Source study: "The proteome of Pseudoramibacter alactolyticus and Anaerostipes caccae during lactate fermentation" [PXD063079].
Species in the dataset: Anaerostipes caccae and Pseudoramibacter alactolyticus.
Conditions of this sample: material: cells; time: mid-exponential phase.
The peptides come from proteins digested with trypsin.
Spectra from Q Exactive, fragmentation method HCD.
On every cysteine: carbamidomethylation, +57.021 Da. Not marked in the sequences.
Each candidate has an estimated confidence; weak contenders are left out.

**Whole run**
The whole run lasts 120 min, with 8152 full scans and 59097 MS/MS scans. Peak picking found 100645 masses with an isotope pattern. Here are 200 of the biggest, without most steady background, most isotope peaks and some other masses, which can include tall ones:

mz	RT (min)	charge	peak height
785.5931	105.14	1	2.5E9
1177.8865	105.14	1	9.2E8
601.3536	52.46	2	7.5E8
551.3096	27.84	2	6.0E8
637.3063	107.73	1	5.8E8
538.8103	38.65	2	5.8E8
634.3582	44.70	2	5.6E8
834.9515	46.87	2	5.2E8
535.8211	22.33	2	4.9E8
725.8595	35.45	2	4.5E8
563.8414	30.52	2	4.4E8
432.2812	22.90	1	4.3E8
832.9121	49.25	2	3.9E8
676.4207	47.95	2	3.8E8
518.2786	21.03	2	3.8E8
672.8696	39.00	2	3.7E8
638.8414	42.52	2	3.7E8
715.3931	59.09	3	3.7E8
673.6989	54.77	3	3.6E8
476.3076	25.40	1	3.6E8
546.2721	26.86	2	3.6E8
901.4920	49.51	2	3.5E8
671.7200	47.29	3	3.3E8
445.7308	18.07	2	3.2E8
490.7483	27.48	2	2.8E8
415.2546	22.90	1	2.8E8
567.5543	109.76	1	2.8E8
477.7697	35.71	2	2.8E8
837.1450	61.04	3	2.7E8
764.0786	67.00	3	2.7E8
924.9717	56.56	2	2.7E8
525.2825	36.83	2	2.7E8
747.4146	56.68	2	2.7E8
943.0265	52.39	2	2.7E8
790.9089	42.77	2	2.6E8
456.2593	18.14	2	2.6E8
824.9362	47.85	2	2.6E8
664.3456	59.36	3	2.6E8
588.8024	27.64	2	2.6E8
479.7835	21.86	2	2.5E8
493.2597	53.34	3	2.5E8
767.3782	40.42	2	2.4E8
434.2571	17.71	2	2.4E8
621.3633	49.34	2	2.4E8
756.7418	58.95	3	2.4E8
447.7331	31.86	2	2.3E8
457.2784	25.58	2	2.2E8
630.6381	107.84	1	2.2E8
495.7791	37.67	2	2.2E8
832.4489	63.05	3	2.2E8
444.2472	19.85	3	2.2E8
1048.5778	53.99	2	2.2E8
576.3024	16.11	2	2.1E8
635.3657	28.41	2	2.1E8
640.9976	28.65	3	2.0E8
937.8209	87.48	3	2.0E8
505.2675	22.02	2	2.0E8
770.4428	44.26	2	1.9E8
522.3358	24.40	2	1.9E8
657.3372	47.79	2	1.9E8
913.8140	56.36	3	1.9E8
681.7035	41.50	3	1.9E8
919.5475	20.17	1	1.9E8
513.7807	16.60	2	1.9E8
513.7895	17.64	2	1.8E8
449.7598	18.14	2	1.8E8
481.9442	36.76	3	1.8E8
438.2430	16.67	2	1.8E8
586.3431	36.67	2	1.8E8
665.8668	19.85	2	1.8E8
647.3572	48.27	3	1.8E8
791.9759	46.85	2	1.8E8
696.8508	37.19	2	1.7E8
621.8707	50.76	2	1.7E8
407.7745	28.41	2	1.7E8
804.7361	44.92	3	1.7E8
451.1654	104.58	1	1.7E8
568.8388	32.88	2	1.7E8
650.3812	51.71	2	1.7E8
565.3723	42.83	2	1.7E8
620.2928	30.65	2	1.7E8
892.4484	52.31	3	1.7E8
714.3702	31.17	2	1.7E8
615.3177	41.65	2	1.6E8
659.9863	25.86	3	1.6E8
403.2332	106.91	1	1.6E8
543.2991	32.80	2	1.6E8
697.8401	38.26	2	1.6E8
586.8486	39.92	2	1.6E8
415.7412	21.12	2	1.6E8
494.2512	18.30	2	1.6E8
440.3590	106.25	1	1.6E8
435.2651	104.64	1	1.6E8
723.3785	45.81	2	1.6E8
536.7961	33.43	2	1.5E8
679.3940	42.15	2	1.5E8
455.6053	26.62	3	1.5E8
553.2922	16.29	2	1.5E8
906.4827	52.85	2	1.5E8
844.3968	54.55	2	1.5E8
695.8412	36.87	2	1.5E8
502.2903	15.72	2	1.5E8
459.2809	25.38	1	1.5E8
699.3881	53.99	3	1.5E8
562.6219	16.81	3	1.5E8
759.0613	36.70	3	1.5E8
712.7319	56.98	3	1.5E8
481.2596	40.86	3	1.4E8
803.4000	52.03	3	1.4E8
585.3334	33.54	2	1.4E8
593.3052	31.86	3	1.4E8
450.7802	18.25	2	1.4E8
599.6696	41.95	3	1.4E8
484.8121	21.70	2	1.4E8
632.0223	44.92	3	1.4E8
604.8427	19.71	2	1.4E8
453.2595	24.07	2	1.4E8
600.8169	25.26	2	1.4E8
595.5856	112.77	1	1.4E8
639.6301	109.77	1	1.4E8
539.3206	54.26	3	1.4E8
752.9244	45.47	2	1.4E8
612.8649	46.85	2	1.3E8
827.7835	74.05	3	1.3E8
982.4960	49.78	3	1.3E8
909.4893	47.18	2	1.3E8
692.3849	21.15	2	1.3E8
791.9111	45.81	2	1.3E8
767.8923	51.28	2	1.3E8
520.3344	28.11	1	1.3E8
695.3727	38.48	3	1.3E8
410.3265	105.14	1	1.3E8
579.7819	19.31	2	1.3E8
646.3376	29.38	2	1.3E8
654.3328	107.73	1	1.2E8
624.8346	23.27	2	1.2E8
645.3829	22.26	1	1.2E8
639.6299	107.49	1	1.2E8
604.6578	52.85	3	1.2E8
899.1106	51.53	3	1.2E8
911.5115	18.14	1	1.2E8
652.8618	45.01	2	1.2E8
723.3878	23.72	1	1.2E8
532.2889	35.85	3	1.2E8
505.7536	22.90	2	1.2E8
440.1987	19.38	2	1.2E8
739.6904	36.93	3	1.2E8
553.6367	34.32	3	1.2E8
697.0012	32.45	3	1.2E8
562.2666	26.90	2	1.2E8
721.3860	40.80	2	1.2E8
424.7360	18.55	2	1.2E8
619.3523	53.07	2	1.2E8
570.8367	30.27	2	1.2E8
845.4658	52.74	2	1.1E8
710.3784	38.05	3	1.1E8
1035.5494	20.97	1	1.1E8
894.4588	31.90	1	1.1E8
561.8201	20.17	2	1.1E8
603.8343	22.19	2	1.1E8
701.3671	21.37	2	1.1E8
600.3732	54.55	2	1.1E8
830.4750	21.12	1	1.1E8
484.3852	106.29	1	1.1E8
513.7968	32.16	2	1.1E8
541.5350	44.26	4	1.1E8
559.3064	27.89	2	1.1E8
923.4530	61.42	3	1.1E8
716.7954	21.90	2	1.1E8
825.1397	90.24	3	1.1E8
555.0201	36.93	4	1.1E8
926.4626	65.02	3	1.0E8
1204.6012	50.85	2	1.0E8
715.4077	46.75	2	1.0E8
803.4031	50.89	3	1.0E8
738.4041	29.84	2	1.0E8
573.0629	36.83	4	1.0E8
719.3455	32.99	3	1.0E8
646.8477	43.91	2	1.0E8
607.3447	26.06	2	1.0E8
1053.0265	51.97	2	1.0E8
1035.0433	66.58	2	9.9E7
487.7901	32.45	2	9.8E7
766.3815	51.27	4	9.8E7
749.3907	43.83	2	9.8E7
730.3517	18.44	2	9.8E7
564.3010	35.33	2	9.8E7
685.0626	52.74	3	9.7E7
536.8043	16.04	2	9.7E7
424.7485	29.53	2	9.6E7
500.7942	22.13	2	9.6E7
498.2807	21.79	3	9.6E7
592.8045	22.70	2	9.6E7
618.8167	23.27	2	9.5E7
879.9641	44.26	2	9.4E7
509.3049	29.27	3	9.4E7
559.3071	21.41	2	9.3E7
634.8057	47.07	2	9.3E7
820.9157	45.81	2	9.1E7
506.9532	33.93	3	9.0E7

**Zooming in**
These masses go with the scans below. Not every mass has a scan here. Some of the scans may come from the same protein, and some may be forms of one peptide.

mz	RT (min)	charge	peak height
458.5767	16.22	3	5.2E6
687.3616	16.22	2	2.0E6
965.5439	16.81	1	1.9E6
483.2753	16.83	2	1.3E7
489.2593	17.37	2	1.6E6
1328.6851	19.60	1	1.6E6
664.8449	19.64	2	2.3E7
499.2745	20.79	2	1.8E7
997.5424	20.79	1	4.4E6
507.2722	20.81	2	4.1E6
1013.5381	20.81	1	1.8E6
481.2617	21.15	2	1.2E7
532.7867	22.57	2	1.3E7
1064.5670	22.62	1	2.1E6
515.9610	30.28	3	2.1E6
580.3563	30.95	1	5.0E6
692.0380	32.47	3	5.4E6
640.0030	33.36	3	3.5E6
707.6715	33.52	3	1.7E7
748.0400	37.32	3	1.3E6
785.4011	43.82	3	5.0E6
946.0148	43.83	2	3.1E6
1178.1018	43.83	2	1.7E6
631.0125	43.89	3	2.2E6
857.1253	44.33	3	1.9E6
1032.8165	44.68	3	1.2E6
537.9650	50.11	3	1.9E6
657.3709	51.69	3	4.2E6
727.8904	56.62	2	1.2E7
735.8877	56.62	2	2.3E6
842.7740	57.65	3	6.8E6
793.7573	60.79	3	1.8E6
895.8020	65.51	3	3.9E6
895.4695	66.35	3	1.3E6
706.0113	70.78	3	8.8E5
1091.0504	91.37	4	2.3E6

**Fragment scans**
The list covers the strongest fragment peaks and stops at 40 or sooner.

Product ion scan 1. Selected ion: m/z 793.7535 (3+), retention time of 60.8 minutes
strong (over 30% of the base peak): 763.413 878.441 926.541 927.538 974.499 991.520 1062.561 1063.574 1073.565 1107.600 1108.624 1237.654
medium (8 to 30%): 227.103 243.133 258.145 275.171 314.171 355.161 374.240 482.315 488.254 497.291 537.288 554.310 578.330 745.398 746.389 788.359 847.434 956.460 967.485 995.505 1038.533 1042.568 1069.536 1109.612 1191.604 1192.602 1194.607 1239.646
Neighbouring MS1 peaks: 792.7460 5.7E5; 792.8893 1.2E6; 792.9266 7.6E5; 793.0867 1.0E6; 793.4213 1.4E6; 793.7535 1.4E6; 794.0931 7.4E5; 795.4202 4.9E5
Best match: M[Oxidation]KLDQITAGVLEAIDGQGFVQK with an M+2 precursor
Estimated probability: 99%
Protein: SufB/sufD domain protein (ANACAC_00900, B0MBW0, Anaerostipes caccae)
Assigned peaks: 878.441: y8+ | 974.499: b9+ | 763.413: y7+ | 991.520: y9+ | 1073.565: b10+ | 1062.561: y10+ | 578.330: y5+ | 1192.602: y11+ isotope | 374.240: y3+ | 1191.604: y11+ | 537.288: b10++ | 258.145: y2-NH3+ | 243.133: LE internal | 746.389: y7-NH3+ | 1042.568: y20-H2O++ | 275.171: y2+ | 314.171: LEA internal | 745.398: b6+

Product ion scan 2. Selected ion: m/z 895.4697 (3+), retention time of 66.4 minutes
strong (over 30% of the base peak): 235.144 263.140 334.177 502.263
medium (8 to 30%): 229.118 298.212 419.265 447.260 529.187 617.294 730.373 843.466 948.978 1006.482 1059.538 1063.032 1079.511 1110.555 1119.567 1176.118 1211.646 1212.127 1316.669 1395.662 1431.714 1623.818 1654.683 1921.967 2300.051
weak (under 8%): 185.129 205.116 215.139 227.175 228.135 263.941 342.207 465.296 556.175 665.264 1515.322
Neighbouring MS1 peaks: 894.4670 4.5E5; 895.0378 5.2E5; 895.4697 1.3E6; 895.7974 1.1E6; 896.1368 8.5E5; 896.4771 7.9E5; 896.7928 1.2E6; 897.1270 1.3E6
Best match: YVALLIDTLNHN[Deamidated]GSISELLDPTER
Estimated probability: 95%
Protein: ribose-phosphate diphosphokinase (prs, B0MG66, Anaerostipes caccae)
Assigned peaks: 502.263: y4+ | 235.144: a2+ | 263.140: b2+ | 334.177: b3+ | 1059.538: y9+ | 1006.482: y18++ | 1063.032: y19++ | 1316.669: y12+ | 1119.567: y20++ | 1211.646: y22++ | 1431.714: y13+ | 948.978: y17++ | 298.212: ALL internal | 1176.118: y21++ | 843.466: y7+ | 730.373: y6+ | 447.260: b4+ | 617.294: y5+ | 1110.555: y20-H2O++ | 419.265: a4+ | 229.118: ID internal | 227.175: LL internal | 228.135: LN internal | 215.139: TL internal | 185.129: AL internal

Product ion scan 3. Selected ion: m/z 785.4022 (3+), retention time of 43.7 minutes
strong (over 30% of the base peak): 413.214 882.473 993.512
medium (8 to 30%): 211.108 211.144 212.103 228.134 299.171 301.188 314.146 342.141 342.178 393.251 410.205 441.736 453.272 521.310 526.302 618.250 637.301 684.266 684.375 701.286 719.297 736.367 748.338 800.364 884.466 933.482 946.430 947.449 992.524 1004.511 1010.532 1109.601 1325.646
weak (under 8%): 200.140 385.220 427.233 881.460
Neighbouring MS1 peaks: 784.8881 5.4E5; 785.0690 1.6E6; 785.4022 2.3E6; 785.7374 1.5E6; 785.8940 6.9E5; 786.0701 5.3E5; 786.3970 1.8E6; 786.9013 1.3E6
Best match: VQNAIPNSGFDTVQPTYQFVK with an M+1 precursor
Estimated probability: 99%
Protein: ribose-phosphate diphosphokinase (prs, B0MG66, Anaerostipes caccae)
Assigned peaks: 882.473: y7+ | 413.214: b4+ | 993.512: y8-NH3+ | 228.134: b2+ | 618.250: PNSGFD internal | 1010.532: y8+ | 526.302: b5+ | 299.171: NAI internal | 342.178: b3+ | 637.301: PTYQF internal | 1325.646: b13-H2O+ | 992.524: y8-H2O+ | 521.310: y4+ | 1109.601: y9+ | 393.251: y3+ | 212.103: PN internal | 211.108: b2-NH3+ | 314.146: QNA internal | 736.367: PTYQFV internal | 684.375: y5+ | 211.144: IP internal | 441.736: y7++ | 200.140: a2+ | 385.220: a4+ | 881.460: b9+ | 427.233: QNAI internal

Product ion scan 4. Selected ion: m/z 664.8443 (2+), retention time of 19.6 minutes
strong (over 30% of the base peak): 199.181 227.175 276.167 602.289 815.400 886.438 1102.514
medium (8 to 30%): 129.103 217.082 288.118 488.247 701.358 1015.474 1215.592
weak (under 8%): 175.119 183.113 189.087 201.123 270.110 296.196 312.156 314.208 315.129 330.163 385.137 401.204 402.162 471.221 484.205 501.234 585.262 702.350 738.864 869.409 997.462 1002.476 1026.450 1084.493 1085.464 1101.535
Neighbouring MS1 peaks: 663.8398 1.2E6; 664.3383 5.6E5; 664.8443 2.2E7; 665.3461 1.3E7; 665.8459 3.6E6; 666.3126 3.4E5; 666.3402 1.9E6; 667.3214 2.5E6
Best match: ILSEANVNPDTR
Estimated probability: 99%
Protein: Small ribosomal subunit protein uS13 (rpsM, B0MGW1, Anaerostipes caccae)
Assigned peaks: 1102.514: y10+ | 199.181: a2+ | 276.167: y2+ | 886.438: y8+ | 227.175: b2+ | 602.289: y5+ | 815.400: y7+ | 488.247: y4+ | 701.358: y6+ | 1015.474: y9+ | 217.082: SE internal | 1215.592: y11+ | 288.118: SEA internal | 189.087: SE-CO internal | 175.119: y1+ | 314.208: b3+ | 471.221: y4-NH3+ | 585.262: y5-NH3+ | 201.123: LS internal | 401.204: LSEA internal | 296.196: b3-H2O+ | 402.162: SEAN internal | 312.156: LSE-H2O internal | 330.163: LSE internal | 1084.493: y10-H2O+ | 869.409: y8-NH3+ | 270.110: SEA-H2O internal | 183.113: LS-H2O internal | 997.462: y9-H2O+ | 315.129: EAN internal

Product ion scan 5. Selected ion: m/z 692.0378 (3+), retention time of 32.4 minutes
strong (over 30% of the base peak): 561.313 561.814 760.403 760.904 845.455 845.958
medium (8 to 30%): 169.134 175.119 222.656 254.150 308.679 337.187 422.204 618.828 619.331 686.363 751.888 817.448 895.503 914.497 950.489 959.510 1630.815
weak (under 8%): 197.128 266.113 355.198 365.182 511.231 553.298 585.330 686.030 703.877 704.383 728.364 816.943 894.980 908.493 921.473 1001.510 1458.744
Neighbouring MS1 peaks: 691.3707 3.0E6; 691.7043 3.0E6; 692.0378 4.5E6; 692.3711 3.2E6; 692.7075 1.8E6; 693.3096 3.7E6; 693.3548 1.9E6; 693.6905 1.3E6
Best match: RISEVISESQTVEGDLRR
Estimated probability: 90%
Protein: Small ribosomal subunit protein uS13 (rpsM, B0MGW1, Anaerostipes caccae)
Assigned peaks: 686.363: p-NH3+++ | 175.119: y1+ | 222.656: y3++ | 914.497: b8+ | 959.510: y17++ | 950.489: b17++ | 308.679: y5++ | 1630.815: b15+ | 686.030: p-H2O+++ | 1001.510: b9+ | 728.364: y6-NH3+ | 585.330: b5+ | 1458.744: b13+

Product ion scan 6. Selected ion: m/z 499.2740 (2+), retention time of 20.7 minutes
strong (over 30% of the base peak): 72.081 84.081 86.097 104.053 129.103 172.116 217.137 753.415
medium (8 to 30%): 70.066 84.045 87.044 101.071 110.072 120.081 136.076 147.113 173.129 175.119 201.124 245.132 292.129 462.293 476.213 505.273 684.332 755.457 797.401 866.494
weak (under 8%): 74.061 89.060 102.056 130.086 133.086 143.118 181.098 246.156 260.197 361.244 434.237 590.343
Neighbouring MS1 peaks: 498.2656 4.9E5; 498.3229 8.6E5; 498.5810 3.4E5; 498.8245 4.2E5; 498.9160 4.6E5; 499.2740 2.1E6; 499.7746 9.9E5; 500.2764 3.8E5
Best match: MIYQTTIK
Estimated probability: 99%
Protein: PTS system, glucitol/sorbitol-specific, IIA component (ANACAC_00267, B0M9P5, Anaerostipes caccae)
Assigned peaks: 217.137: a2+ | 86.097: immonium L/I | 129.103: y1-H2O+ | 104.053: immonium M | 753.415: y6+ | 84.081: immonium K-NH3 | 136.076: immonium Y | 147.113: y1+ | 462.293: y4+ | 84.045: immonium Q-NH3 | 292.129: YQ internal | 866.494: y7+ | 245.132: b2+ | 101.071: immonium Q | 74.061: immonium T | 130.086: y1-NH3+ | 260.197: y2+ | 361.244: y3+

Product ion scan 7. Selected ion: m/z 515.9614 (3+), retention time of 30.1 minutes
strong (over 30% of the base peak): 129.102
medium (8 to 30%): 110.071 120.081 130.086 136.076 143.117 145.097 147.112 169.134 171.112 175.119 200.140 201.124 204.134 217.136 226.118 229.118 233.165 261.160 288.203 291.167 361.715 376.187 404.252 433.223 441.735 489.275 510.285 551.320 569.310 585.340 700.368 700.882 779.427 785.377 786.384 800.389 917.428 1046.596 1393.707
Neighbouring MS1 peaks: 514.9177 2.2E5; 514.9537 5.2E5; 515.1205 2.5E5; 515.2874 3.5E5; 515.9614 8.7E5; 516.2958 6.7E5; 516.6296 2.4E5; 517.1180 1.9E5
Best match: KQDKPGIDIFISGK
Estimated probability: 99%
Protein: SufB/sufD domain protein (ANACAC_00900, B0MBW0, Anaerostipes caccae)
Assigned peaks: 129.102: y1-H2O+ | 510.285: p-NH3+++ | 147.112: y1+ | 120.081: b2-H2O++ | 700.882: y13-NH3++ | 779.427: y7+ | 291.167: y3+ | 204.134: y2+ | 441.735: b8++ | 130.086: y1-NH3+ | 1046.596: y10+ | 433.223: b8-NH3++ | 551.320: y5+ | 376.187: DIF internal | 404.252: y4+ | 489.275: b9-H2O++

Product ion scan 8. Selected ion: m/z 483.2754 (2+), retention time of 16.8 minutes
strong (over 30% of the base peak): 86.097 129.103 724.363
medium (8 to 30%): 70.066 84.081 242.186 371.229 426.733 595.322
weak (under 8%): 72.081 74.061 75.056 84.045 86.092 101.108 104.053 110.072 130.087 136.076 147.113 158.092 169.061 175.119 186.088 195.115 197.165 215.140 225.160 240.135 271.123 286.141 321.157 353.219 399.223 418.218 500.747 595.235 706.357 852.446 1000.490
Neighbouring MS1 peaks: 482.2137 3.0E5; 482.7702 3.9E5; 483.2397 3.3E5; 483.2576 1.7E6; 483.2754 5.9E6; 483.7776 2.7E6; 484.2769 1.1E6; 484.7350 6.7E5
Best match: LKEIGSYR
Estimated probability: 95%
Protein: Small ribosomal subunit protein uS13 (rpsM, B0MGW1, Anaerostipes caccae)
Assigned peaks: 724.363: y6+ | 86.097: immonium L/I | 595.322: y5+ | 84.081: immonium K-NH3 | 426.733: y7++ | 242.186: b2+ | 371.229: b3+ | 175.119: y1+ | 706.357: y6-H2O+ | 136.076: immonium Y | 418.218: y7-NH3++ | 353.219: b3-H2O+ | 225.160: b2-NH3+ | 321.157: y2-NH3+ | 84.045: immonium E-H2O | 101.108: immonium K | 158.092: y1-NH3+

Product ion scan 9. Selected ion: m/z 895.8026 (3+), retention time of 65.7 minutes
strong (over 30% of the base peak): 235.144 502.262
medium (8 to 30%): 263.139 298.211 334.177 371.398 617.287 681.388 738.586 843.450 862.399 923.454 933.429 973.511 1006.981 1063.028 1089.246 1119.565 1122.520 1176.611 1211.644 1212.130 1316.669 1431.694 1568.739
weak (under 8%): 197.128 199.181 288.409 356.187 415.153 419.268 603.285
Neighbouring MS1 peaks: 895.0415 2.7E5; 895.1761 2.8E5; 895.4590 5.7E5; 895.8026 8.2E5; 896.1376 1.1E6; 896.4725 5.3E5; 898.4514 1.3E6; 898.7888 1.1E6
Best match: YVALLIDTLNHN[Deamidated]GSISELLDPTER with an M+1 precursor
Estimated probability: 90%
Protein: ribose-phosphate diphosphokinase (prs, B0MG66, Anaerostipes caccae)
Assigned peaks: 502.262: y4+ | 235.144: a2+ | 334.177: b3+ | 263.139: b2+ | 617.287: y5+ | 1431.694: y13+ | 1316.669: y12+ | 1063.028: y19++ | 1119.565: y20++ | 1568.739: y14+ | 843.450: y7+ | 298.211: ALL internal

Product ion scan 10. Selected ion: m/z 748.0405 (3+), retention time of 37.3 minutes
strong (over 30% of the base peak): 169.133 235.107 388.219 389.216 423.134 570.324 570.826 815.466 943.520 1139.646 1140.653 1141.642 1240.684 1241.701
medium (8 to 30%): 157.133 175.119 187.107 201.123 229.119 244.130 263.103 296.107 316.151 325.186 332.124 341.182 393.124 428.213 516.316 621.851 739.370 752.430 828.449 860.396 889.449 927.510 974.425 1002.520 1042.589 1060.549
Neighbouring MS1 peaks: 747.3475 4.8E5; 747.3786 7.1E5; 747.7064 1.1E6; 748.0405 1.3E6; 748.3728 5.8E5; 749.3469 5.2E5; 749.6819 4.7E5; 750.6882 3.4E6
Best match: DFCYSVEVTPVQGEIKPGSK with an M+2 precursor
Estimated probability: 90%
Protein: PTS system, glucitol/sorbitol-specific, IIA component (ANACAC_00267, B0M9P5, Anaerostipes caccae)
Assigned peaks: 1140.653: y11+ isotope | 1139.646: y11+ | 235.107: a2+ | 388.219: y4+ | 423.134: b3+ | 815.466: y8+ | 570.826: y11++ isotope | 943.520: y9+ | 1240.684: y12+ | 570.324: y11++ | 428.213: QGEI internal | 1042.589: y10+ | 516.316: y5+ | 316.151: SVE internal | 263.103: b2+ | 325.186: PVQ internal

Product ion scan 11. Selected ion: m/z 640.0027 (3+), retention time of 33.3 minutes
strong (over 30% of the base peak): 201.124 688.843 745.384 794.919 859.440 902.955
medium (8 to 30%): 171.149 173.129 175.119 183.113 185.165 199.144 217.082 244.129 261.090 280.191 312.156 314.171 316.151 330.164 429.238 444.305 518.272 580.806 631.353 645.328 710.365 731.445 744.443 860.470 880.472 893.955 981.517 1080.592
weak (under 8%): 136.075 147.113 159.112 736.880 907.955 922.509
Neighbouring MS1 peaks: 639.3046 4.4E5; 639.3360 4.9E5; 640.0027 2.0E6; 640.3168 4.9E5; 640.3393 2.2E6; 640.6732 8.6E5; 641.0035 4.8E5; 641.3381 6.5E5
Best match: ISEVISESQTVEGDLRR
Estimated probability: 95%
Protein: Small ribosomal subunit protein uS13 (rpsM, B0MGW1, Anaerostipes caccae)
Assigned peaks: 688.843: y12++ | 902.955: y16++ | 794.919: y14++ | 859.440: y15++ | 201.124: b2+ | 312.156: b3-H2O+ | 173.129: a2+ | 580.806: y10++ | 183.113: b2-H2O+ | 330.164: b3+ | 645.328: y11++ | 175.119: y1+ | 444.305: y3+ | 217.082: SE internal | 316.151: SEV internal | 429.238: b4+ | 893.955: y16-H2O++

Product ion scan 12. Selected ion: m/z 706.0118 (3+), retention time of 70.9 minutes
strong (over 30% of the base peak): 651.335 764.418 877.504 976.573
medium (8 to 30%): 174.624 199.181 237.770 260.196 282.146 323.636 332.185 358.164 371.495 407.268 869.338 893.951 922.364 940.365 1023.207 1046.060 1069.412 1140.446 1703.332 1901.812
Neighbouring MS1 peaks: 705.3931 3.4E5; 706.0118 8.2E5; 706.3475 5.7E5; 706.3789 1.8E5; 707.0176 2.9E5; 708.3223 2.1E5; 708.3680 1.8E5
Best match: TFGM[Oxidation]TGEEAEAVIIEDFLK
Estimated probability: 99%
Protein: SufB/sufD domain protein (ANACAC_00900, B0MBW0, Anaerostipes caccae)
Assigned peaks: 764.418: y6+ | 877.504: y7+ | 651.335: y5+ | 976.573: y8+ | 1140.446: b11+ | 1069.412: b10+ | 922.364: b9-H2O+ | 940.365: b9+ | 869.338: b8+ | 407.268: y3+ | 260.196: y2+

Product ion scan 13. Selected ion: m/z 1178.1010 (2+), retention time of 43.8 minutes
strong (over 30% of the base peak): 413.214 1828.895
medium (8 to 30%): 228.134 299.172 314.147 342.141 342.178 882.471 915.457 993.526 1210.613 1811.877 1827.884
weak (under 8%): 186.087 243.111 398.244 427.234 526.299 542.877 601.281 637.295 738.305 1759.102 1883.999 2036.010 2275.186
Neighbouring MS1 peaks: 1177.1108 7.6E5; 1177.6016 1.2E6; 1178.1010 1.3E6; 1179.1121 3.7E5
Best match: VQNAIPNSGFDTVQPTYQFVK with an M+2 precursor
Estimated probability: 90%
Protein: ribose-phosphate diphosphokinase (prs, B0MG66, Anaerostipes caccae)
Assigned peaks: 1828.895: y16+ isotope | 413.214: b4+ | 882.471: y7+ | 1827.884: y16+ | 228.134: b2+ | 342.178: b3+ | 299.172: NAI internal | 314.147: QNA internal | 526.299: b5+ | 637.295: PTYQF internal

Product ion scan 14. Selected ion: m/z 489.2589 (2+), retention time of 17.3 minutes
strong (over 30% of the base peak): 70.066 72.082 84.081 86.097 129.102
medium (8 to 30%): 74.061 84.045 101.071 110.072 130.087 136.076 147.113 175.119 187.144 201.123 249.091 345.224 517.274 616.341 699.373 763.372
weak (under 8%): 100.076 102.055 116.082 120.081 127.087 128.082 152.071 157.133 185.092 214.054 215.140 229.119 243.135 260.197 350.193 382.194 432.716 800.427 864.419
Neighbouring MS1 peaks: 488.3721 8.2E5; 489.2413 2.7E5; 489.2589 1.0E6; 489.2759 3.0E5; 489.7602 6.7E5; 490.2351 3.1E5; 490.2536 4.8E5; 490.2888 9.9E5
Best match: ITM[Oxidation]VGDVAR
Estimated probability: 99%
Protein: PTS system, glucitol/sorbitol-specific, IIA component (ANACAC_00267, B0M9P5, Anaerostipes caccae)
Assigned peaks: 86.097: immonium L/I | 72.082: immonium V | 616.341: y6+ | 517.274: y5+ | 175.119: y1+ | 187.144: a2+ | 763.372: y7+ | 74.061: immonium T | 345.224: y3+ | 249.091: TM[Oxidation] internal | 215.140: b2+ | 432.716: y8++ | 350.193: y7-CH4SO++ | 864.419: y8+ | 800.427: y8-CH4SO+ | 382.194: y7++

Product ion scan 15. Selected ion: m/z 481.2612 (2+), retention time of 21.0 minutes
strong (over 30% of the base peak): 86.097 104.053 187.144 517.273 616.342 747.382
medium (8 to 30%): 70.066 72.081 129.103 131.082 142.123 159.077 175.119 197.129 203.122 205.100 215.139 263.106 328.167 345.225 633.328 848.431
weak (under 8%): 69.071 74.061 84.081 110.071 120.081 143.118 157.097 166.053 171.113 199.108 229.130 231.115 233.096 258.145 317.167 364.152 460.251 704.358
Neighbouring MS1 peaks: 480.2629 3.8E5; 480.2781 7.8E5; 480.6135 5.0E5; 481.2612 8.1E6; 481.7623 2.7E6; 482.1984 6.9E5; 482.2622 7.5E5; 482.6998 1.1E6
Compared with scan 14, the neutral mass is about 16.00 Da lighter. Recurring here: scan 14's b2+, y1+, y3+, y5+ and y6+. Shifted by that mass: that scan's y7+ to 747.382, y8+ to 848.431.
Best match: ITMVGDVAR
Estimated probability: 99%
Protein: PTS system, glucitol/sorbitol-specific, IIA component (ANACAC_00267, B0M9P5, Anaerostipes caccae)
Assigned peaks: 86.097: immonium L/I | 747.382: y7+ | 517.273: y5+ | 616.342: y6+ | 187.144: a2+ | 104.053: immonium M | 848.431: y8+ | 72.081: immonium V | 215.139: b2+ | 345.225: y3+ | 129.103: VG-CO internal | 203.122: MV-CO internal | 328.167: b3-H2O+ | 197.129: b2-H2O+ | 175.119: y1+ | 205.100: TM-CO internal | 157.097: VG internal | 74.061: immonium T | 233.096: TM internal | 143.118: VA-CO internal | 171.113: VA internal | 229.130: y2-NH3+ | 231.115: MV internal | 460.251: y4+

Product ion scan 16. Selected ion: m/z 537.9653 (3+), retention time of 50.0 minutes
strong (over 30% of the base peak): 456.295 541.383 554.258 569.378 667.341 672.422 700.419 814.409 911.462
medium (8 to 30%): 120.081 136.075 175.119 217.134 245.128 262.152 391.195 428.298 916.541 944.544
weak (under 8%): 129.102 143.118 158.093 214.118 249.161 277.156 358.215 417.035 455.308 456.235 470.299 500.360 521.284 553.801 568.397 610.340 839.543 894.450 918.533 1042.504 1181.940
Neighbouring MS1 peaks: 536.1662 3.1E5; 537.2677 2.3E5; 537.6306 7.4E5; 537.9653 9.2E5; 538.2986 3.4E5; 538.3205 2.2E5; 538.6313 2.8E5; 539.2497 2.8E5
Best match: RISVIMPFLYESR with an M+1 precursor
Estimated probability: 99%
Protein: ribose-phosphate diphosphokinase (prs, B0MG66, Anaerostipes caccae)
Assigned peaks: 569.378: b5+ | 700.419: b6+ | 911.462: y7+ | 667.341: y5+ | 554.258: y4+ | 541.383: a5+ | 814.409: y6+ | 456.295: b4+ | 672.422: a6+ | 262.152: y2+ | 245.128: y2-NH3+ | 944.544: b8+ | 175.119: y1+ | 428.298: a4+ | 916.541: a8+ | 391.195: y3+ | 136.075: immonium Y | 120.081: immonium F | 456.235: y7++ | 358.215: PFL internal | 249.161: LY-CO internal | 1042.504: y8+ | 158.093: y1-NH3+ | 277.156: LY internal

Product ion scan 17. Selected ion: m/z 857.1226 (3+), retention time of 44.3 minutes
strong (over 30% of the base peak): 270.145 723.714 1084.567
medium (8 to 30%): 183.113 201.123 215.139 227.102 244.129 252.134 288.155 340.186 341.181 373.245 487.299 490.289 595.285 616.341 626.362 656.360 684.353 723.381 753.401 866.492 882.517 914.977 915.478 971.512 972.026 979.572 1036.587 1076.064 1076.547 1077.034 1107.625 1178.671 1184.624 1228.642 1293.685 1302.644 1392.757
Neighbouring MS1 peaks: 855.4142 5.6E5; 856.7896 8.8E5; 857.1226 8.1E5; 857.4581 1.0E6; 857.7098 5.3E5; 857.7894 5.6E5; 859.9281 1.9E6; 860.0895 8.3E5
Best match: ISSIPEINANHVDAQIIHEAAIGR with an M+1 precursor
Estimated probability: 99%
Protein: SufB/sufD domain protein (ANACAC_00900, B0MBW0, Anaerostipes caccae)
Assigned peaks: 1084.567: y20++ | 270.145: b3-H2O+ | 753.401: y7+ | 1076.064: y20-NH3++ | 616.341: y6+ | 1293.685: y12+ | 971.512: y18++ | 866.492: y8+ | 490.289: y9++ | 1392.757: y13+ | 227.102: PE internal | 915.478: y17++ isotope | 1184.624: y22++ | 1178.671: y11+ | 340.186: IPE internal | 288.155: b3+ | 183.113: b2-H2O+ | 914.977: y17++ | 979.572: y9+ | 1107.625: y10+ | 487.299: y5+ | 201.123: b2+

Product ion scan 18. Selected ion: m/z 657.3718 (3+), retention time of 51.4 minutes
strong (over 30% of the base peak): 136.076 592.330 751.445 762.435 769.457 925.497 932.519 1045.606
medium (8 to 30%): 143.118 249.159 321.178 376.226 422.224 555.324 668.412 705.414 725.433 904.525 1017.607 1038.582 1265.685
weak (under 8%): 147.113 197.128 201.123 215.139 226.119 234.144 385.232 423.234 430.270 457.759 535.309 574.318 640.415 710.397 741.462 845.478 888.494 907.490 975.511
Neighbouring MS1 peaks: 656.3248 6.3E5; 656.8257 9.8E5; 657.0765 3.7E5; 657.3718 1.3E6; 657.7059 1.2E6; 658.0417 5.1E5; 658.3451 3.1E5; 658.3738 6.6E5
Best match: RVEIGLTYIYGIGLTSSK
Estimated probability: 99%
Protein: Small ribosomal subunit protein uS13 (rpsM, B0MGW1, Anaerostipes caccae)
Assigned peaks: 136.076: immonium Y | 932.519: b8+ | 925.497: y9+ | 762.435: y8+ | 751.445: b7-H2O+ | 769.457: b7+ | 592.330: y6+ | 1045.606: b9+ | 904.525: a8+ | 1017.607: a9+ | 668.412: b6+ | 422.224: y4+ | 705.414: y7+ | 376.226: b7-H2O++ | 321.178: y3+ | 555.324: b5+ | 1038.582: y10+ | 1265.685: b11+ | 535.309: y5+ | 385.232: b7++ | 147.113: y1+ | 234.144: y2+ | 741.462: a7+ | 215.139: LT internal | 640.415: a6+ | 574.318: y6-H2O+ | 457.759: b8-H2O++ | 197.128: LT-H2O internal

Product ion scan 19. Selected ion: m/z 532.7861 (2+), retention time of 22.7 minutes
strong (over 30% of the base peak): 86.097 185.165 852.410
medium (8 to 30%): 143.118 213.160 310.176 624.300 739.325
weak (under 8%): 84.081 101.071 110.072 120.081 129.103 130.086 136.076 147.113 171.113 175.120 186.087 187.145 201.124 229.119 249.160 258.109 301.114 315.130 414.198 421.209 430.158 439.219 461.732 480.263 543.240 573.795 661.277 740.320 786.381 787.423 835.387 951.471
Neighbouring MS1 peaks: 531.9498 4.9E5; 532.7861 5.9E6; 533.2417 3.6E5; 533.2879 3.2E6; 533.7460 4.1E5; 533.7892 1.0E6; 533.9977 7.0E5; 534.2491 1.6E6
Best match: LVIDGQEYK
Estimated probability: 99%
Protein: PTS system, glucitol/sorbitol-specific, IIA component (ANACAC_00267, B0M9P5, Anaerostipes caccae)
Assigned peaks: 86.097: immonium L/I | 185.165: a2+ | 852.410: y7+ | 213.160: b2+ | 739.325: y6+ | 624.300: y5+ | 310.176: y2+ | 129.103: y1-H2O+ | 430.158: DGQE internal | 147.113: y1+ | 439.219: y3+ | 951.471: y8+ | 101.071: immonium Q | 136.076: immonium Y | 414.198: IDGQ internal | 315.130: GQE internal | 301.114: DGQ internal | 421.209: y3-H2O+ | 229.119: ID internal | 186.087: GQ internal | 130.086: y1-NH3+ | 201.124: ID-CO internal | 84.081: immonium K-NH3 | 835.387: y7-NH3+ | 258.109: QE internal

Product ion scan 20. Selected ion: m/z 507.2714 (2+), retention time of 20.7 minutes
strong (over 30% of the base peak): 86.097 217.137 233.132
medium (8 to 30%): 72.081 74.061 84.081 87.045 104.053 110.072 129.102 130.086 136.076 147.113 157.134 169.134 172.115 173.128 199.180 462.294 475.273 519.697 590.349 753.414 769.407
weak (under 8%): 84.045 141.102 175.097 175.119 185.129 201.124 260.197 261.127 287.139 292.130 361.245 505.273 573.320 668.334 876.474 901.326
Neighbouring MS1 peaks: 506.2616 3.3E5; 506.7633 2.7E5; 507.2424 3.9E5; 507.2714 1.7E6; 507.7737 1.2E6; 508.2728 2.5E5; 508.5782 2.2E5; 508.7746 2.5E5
Compared with scan 6, the neutral mass is about 15.99 Da heavier. Shared peaks include that scan's y1+, y2+, y3+, y4+ and y6+. Shifted by that mass: that scan's b2+ to 261.127.
Best match: M[Oxidation]IYQTTIK
Estimated probability: 99%
Protein: PTS system, glucitol/sorbitol-specific, IIA component (ANACAC_00267, B0M9P5, Anaerostipes caccae)
Assigned peaks: 86.097: immonium L/I | 233.132: a2+ | 753.414: y6+ | 129.102: y1-H2O+ | 74.061: immonium T | 84.081: immonium K-NH3 | 147.113: y1+ | 104.053: immonium M | 130.086: y1-NH3+ | 136.076: immonium Y | 462.294: y4+ | 475.273: p-CH4SO++ | 590.349: y5+ | 84.045: immonium Q-NH3 | 573.320: y5-NH3+ | 361.245: y3+ | 261.127: b2+ | 292.130: YQ internal | 260.197: y2+

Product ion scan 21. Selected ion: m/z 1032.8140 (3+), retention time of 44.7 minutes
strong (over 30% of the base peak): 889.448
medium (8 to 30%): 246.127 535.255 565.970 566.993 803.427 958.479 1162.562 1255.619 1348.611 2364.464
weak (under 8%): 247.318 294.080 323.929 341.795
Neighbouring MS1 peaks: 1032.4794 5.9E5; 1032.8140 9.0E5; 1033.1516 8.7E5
Best match: ENLNNLGHVTYSFNGSGECLPGSICVEK with an M+1 precursor
Estimated probability: 45%
Close rivals: ENLNNLGHVTYSFN[Deamidated]GSGECLPGSICVEK, probability 10%
Protein: PTS system, glucitol/sorbitol-specific, IIA component (ANACAC_00267, B0M9P5, Anaerostipes caccae), if the peptide is right
Assigned peaks (first sequence): 889.448: y8+ | 1162.562: y10+ | 1255.619: b11+ | 1348.611: y12+ | 535.255: y4+

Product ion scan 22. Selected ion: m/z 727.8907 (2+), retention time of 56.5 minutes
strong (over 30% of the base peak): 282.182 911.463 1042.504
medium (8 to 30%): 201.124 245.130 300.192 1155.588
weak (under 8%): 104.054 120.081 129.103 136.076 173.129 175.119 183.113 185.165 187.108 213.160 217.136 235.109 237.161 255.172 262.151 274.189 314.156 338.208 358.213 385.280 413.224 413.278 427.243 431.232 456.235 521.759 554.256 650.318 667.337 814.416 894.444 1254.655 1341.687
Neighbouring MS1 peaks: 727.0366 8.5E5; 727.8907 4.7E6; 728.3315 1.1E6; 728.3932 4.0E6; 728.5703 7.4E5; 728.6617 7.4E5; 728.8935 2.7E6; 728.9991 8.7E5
Best match: ISVIMPFLYESR
Estimated probability: 99%
Protein: ribose-phosphate diphosphokinase (prs, B0MG66, Anaerostipes caccae)
Assigned peaks: 911.463: y7+ | 1042.504: y8+ | 282.182: b3-H2O+ | 1155.588: y9+ | 300.192: b3+ | 201.124: b2+ | 245.130: IM internal | 262.151: y2+ | 1254.655: y10+ | 136.076: immonium Y | 385.280: a4+ | 456.235: y7++ | 1341.687: y11+ | 413.278: b4+ | 814.416: y6+ | 217.136: IM-CO internal | 183.113: b2-H2O+ | 213.160: VI internal | 173.129: a2+ | 185.165: VI-CO internal | 175.119: y1+ | 554.256: y4+ | 431.232: SVIM internal | 667.337: y5+ | 187.108: SV internal | 894.444: y7-NH3+ | 358.213: PFL internal | 120.081: immonium F | 104.054: immonium M | 650.318: y5-NH3+ | 521.759: y8++

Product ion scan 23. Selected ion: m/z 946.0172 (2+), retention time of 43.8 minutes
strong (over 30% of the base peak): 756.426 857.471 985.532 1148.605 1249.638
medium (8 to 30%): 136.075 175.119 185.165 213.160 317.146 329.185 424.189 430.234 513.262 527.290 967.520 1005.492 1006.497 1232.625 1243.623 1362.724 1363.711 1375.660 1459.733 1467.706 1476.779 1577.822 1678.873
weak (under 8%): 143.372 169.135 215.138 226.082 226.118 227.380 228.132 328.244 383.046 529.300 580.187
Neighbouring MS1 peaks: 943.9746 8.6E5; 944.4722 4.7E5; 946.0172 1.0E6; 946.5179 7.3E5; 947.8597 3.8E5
Best match: VITTNLTYQTPELLER
Estimated probability: 99%
Protein: ribose-phosphate diphosphokinase (prs, B0MG66, Anaerostipes caccae)
Assigned peaks: 1249.638: y10+ | 1148.605: y9+ | 985.532: y8+ | 756.426: y6+ | 857.471: y7+ | 1362.724: y11+ | 1476.779: y12+ | 185.165: a2+ | 1678.873: y14+ | 1232.625: y10-NH3+ | 213.160: b2+ | 1577.822: y13+ | 967.520: y8-H2O+ | 430.234: ITTN internal | 1459.733: y12-NH3+ | 329.185: TNL internal | 317.146: TTN internal | 175.119: y1+ | 136.075: immonium Y | 529.300: b5+ | 215.138: IT internal | 228.132: NL internal

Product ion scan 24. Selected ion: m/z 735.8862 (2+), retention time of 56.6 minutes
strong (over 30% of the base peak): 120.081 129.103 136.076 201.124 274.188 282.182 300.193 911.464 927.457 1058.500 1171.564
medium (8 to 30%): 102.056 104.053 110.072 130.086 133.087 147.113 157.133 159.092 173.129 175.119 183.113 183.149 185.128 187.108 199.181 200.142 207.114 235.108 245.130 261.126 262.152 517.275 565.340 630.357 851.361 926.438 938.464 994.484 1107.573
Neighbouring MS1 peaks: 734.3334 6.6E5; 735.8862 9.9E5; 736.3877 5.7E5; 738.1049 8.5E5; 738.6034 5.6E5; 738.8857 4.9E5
Relative to scan 22, the neutral mass is about 15.99 Da heavier. Shared peaks include that scan's b2+, b3+, y1+, y2+ and y7+. Shifted by that mass: that scan's y8+ to 1058.500.
Best match: ISVIM[Oxidation]PFLYESR
Estimated probability: 99%
Protein: ribose-phosphate diphosphokinase (prs, B0MG66, Anaerostipes caccae)
Assigned peaks: 911.464: y7+ | 282.182: b3-H2O+ | 300.193: b3+ | 136.076: immonium Y | 120.081: immonium F | 1058.500: y8+ | 201.124: b2+ | 175.119: y1+ | 173.129: a2+ | 183.113: b2-H2O+ | 104.053: immonium M | 102.056: immonium E | 261.126: IM[Oxidation] internal | 262.152: y2+ | 245.130: PF internal | 187.108: SV internal

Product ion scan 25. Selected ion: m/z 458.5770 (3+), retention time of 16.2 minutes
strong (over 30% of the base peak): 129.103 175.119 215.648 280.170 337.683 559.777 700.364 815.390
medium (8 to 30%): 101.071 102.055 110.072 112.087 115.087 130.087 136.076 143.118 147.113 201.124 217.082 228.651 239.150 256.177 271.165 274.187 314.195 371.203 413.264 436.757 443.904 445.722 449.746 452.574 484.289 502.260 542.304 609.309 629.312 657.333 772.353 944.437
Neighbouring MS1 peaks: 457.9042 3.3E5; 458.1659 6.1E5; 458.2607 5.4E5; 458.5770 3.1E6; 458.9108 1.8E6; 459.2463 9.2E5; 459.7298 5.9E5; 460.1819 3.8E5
Best match: VRDLTDDEVRR
Estimated probability: 99%
Protein: Small ribosomal subunit protein uS13 (rpsM, B0MGW1, Anaerostipes caccae)
Assigned peaks: 337.683: y5++ | 280.170: y4++ | 215.648: y3++ | 700.364: b6+ | 175.119: y1+ | 815.390: b7+ | 559.777: y9++ | 371.203: b3+ | 239.150: b2-NH3+ | 112.087: immonium R-NH3 | 502.260: y8++ | 944.437: b8+ | 413.264: y3-NH3+ | 484.289: b4+ | 629.312: y10-NH3++ | 657.333: y5-NH3+ | 102.055: immonium E | 445.722: y7++ | 271.165: y4-H2O++ | 452.574: p-H2O+++ | 542.304: y4-NH3+ | 314.195: y2-NH3+ | 256.177: b2+ | 772.353: y6-NH3+ | 217.082: TD internal

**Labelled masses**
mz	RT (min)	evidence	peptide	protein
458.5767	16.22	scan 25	VRDLTDDEVRR	rpsM
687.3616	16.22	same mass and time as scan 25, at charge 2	VRDLTDDEVRR	rpsM
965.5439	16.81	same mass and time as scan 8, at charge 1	LKEIGSYR	rpsM
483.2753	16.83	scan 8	LKEIGSYR	rpsM
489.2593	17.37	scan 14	ITM[Oxidation]VGDVAR	PTS system, glucitol/sorbitol-specific, IIA component (B0M9P5)
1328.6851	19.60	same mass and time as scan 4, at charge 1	ILSEANVNPDTR	rpsM
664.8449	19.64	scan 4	ILSEANVNPDTR	rpsM
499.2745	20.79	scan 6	MIYQTTIK	PTS system, glucitol/sorbitol-specific, IIA component (B0M9P5)
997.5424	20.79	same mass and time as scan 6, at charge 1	MIYQTTIK	PTS system, glucitol/sorbitol-specific, IIA component (B0M9P5)
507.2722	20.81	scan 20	M[Oxidation]IYQTTIK	PTS system, glucitol/sorbitol-specific, IIA component (B0M9P5)
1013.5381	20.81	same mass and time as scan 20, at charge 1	M[Oxidation]IYQTTIK	PTS system, glucitol/sorbitol-specific, IIA component (B0M9P5)
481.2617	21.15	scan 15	ITMVGDVAR	PTS system, glucitol/sorbitol-specific, IIA component (B0M9P5)
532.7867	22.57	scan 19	LVIDGQEYK	PTS system, glucitol/sorbitol-specific, IIA component (B0M9P5)
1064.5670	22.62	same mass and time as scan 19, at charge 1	LVIDGQEYK	PTS system, glucitol/sorbitol-specific, IIA component (B0M9P5)
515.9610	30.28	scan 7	KQDKPGIDIFISGK	SufB/sufD domain protein (B0MBW0)
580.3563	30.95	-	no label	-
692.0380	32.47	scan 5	RISEVISESQTVEGDLRR	rpsM
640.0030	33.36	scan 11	ISEVISESQTVEGDLRR	rpsM
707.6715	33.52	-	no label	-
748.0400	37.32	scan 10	DFCYSVEVTPVQGEIKPGSK with an M+2 precursor	PTS system, glucitol/sorbitol-specific, IIA component (B0M9P5)
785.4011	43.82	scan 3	VQNAIPNSGFDTVQPTYQFVK with an M+1 precursor	prs
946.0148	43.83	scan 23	VITTNLTYQTPELLER	prs
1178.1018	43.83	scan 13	VQNAIPNSGFDTVQPTYQFVK with an M+2 precursor	prs
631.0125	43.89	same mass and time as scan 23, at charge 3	VITTNLTYQTPELLER	prs
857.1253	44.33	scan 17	ISSIPEINANHVDAQIIHEAAIGR with an M+1 precursor	SufB/sufD domain protein (B0MBW0)
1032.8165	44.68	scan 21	ENLNNLGHVTYSFNGSGECLPGSICVEK with an M+1 precursor (only a guess)	PTS system, glucitol/sorbitol-specific, IIA component (B0M9P5), if the peptide is right
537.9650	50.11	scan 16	RISVIMPFLYESR with an M+1 precursor	prs
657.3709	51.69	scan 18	RVEIGLTYIYGIGLTSSK	rpsM
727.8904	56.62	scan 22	ISVIMPFLYESR	prs
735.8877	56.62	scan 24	ISVIM[Oxidation]PFLYESR	prs
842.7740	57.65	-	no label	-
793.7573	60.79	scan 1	M[Oxidation]KLDQITAGVLEAIDGQGFVQK with an M+2 precursor	SufB/sufD domain protein (B0MBW0)
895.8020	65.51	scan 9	YVALLIDTLNHN[Deamidated]GSISELLDPTER with an M+1 precursor	prs
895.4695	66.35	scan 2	YVALLIDTLNHN[Deamidated]GSISELLDPTER	prs
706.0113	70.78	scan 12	TFGM[Oxidation]TGEEAEAVIIEDFLK	SufB/sufD domain protein (B0MBW0)
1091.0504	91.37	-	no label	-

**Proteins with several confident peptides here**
- Scans 1, 7, 12 and 17: 4 peptides of SufB/sufD domain protein (ANACAC_00900, B0MBW0, Anaerostipes caccae). These scans cover residues 1-22, 47-60, 255-278 and 289-307 of its 307 residues.
- Scans 2, 3, 9, 13, 16, 22, 23 and 24: 5 peptides of ribose-phosphate diphosphokinase (prs, B0MG66, Anaerostipes caccae). These scans cover residues 23-35, 72-92, 222-237 and 248-271 of its 281 residues.
- Scans 4, 5, 8, 11, 18 and 25: 6 peptides of Small ribosomal subunit protein uS13 (rpsM, B0MGW1, Anaerostipes caccae). These scans cover residues 14-31, 33-72 and 81-88 of its 122 residues.
- Scans 6, 10, 14, 15, 19 and 20: 4 peptides of PTS system, glucitol/sorbitol-specific, IIA component (ANACAC_00267, B0M9P5, Anaerostipes caccae). These scans cover residues 1-8 and 36-73 of its 117 residues. Scan 21 may belong here too.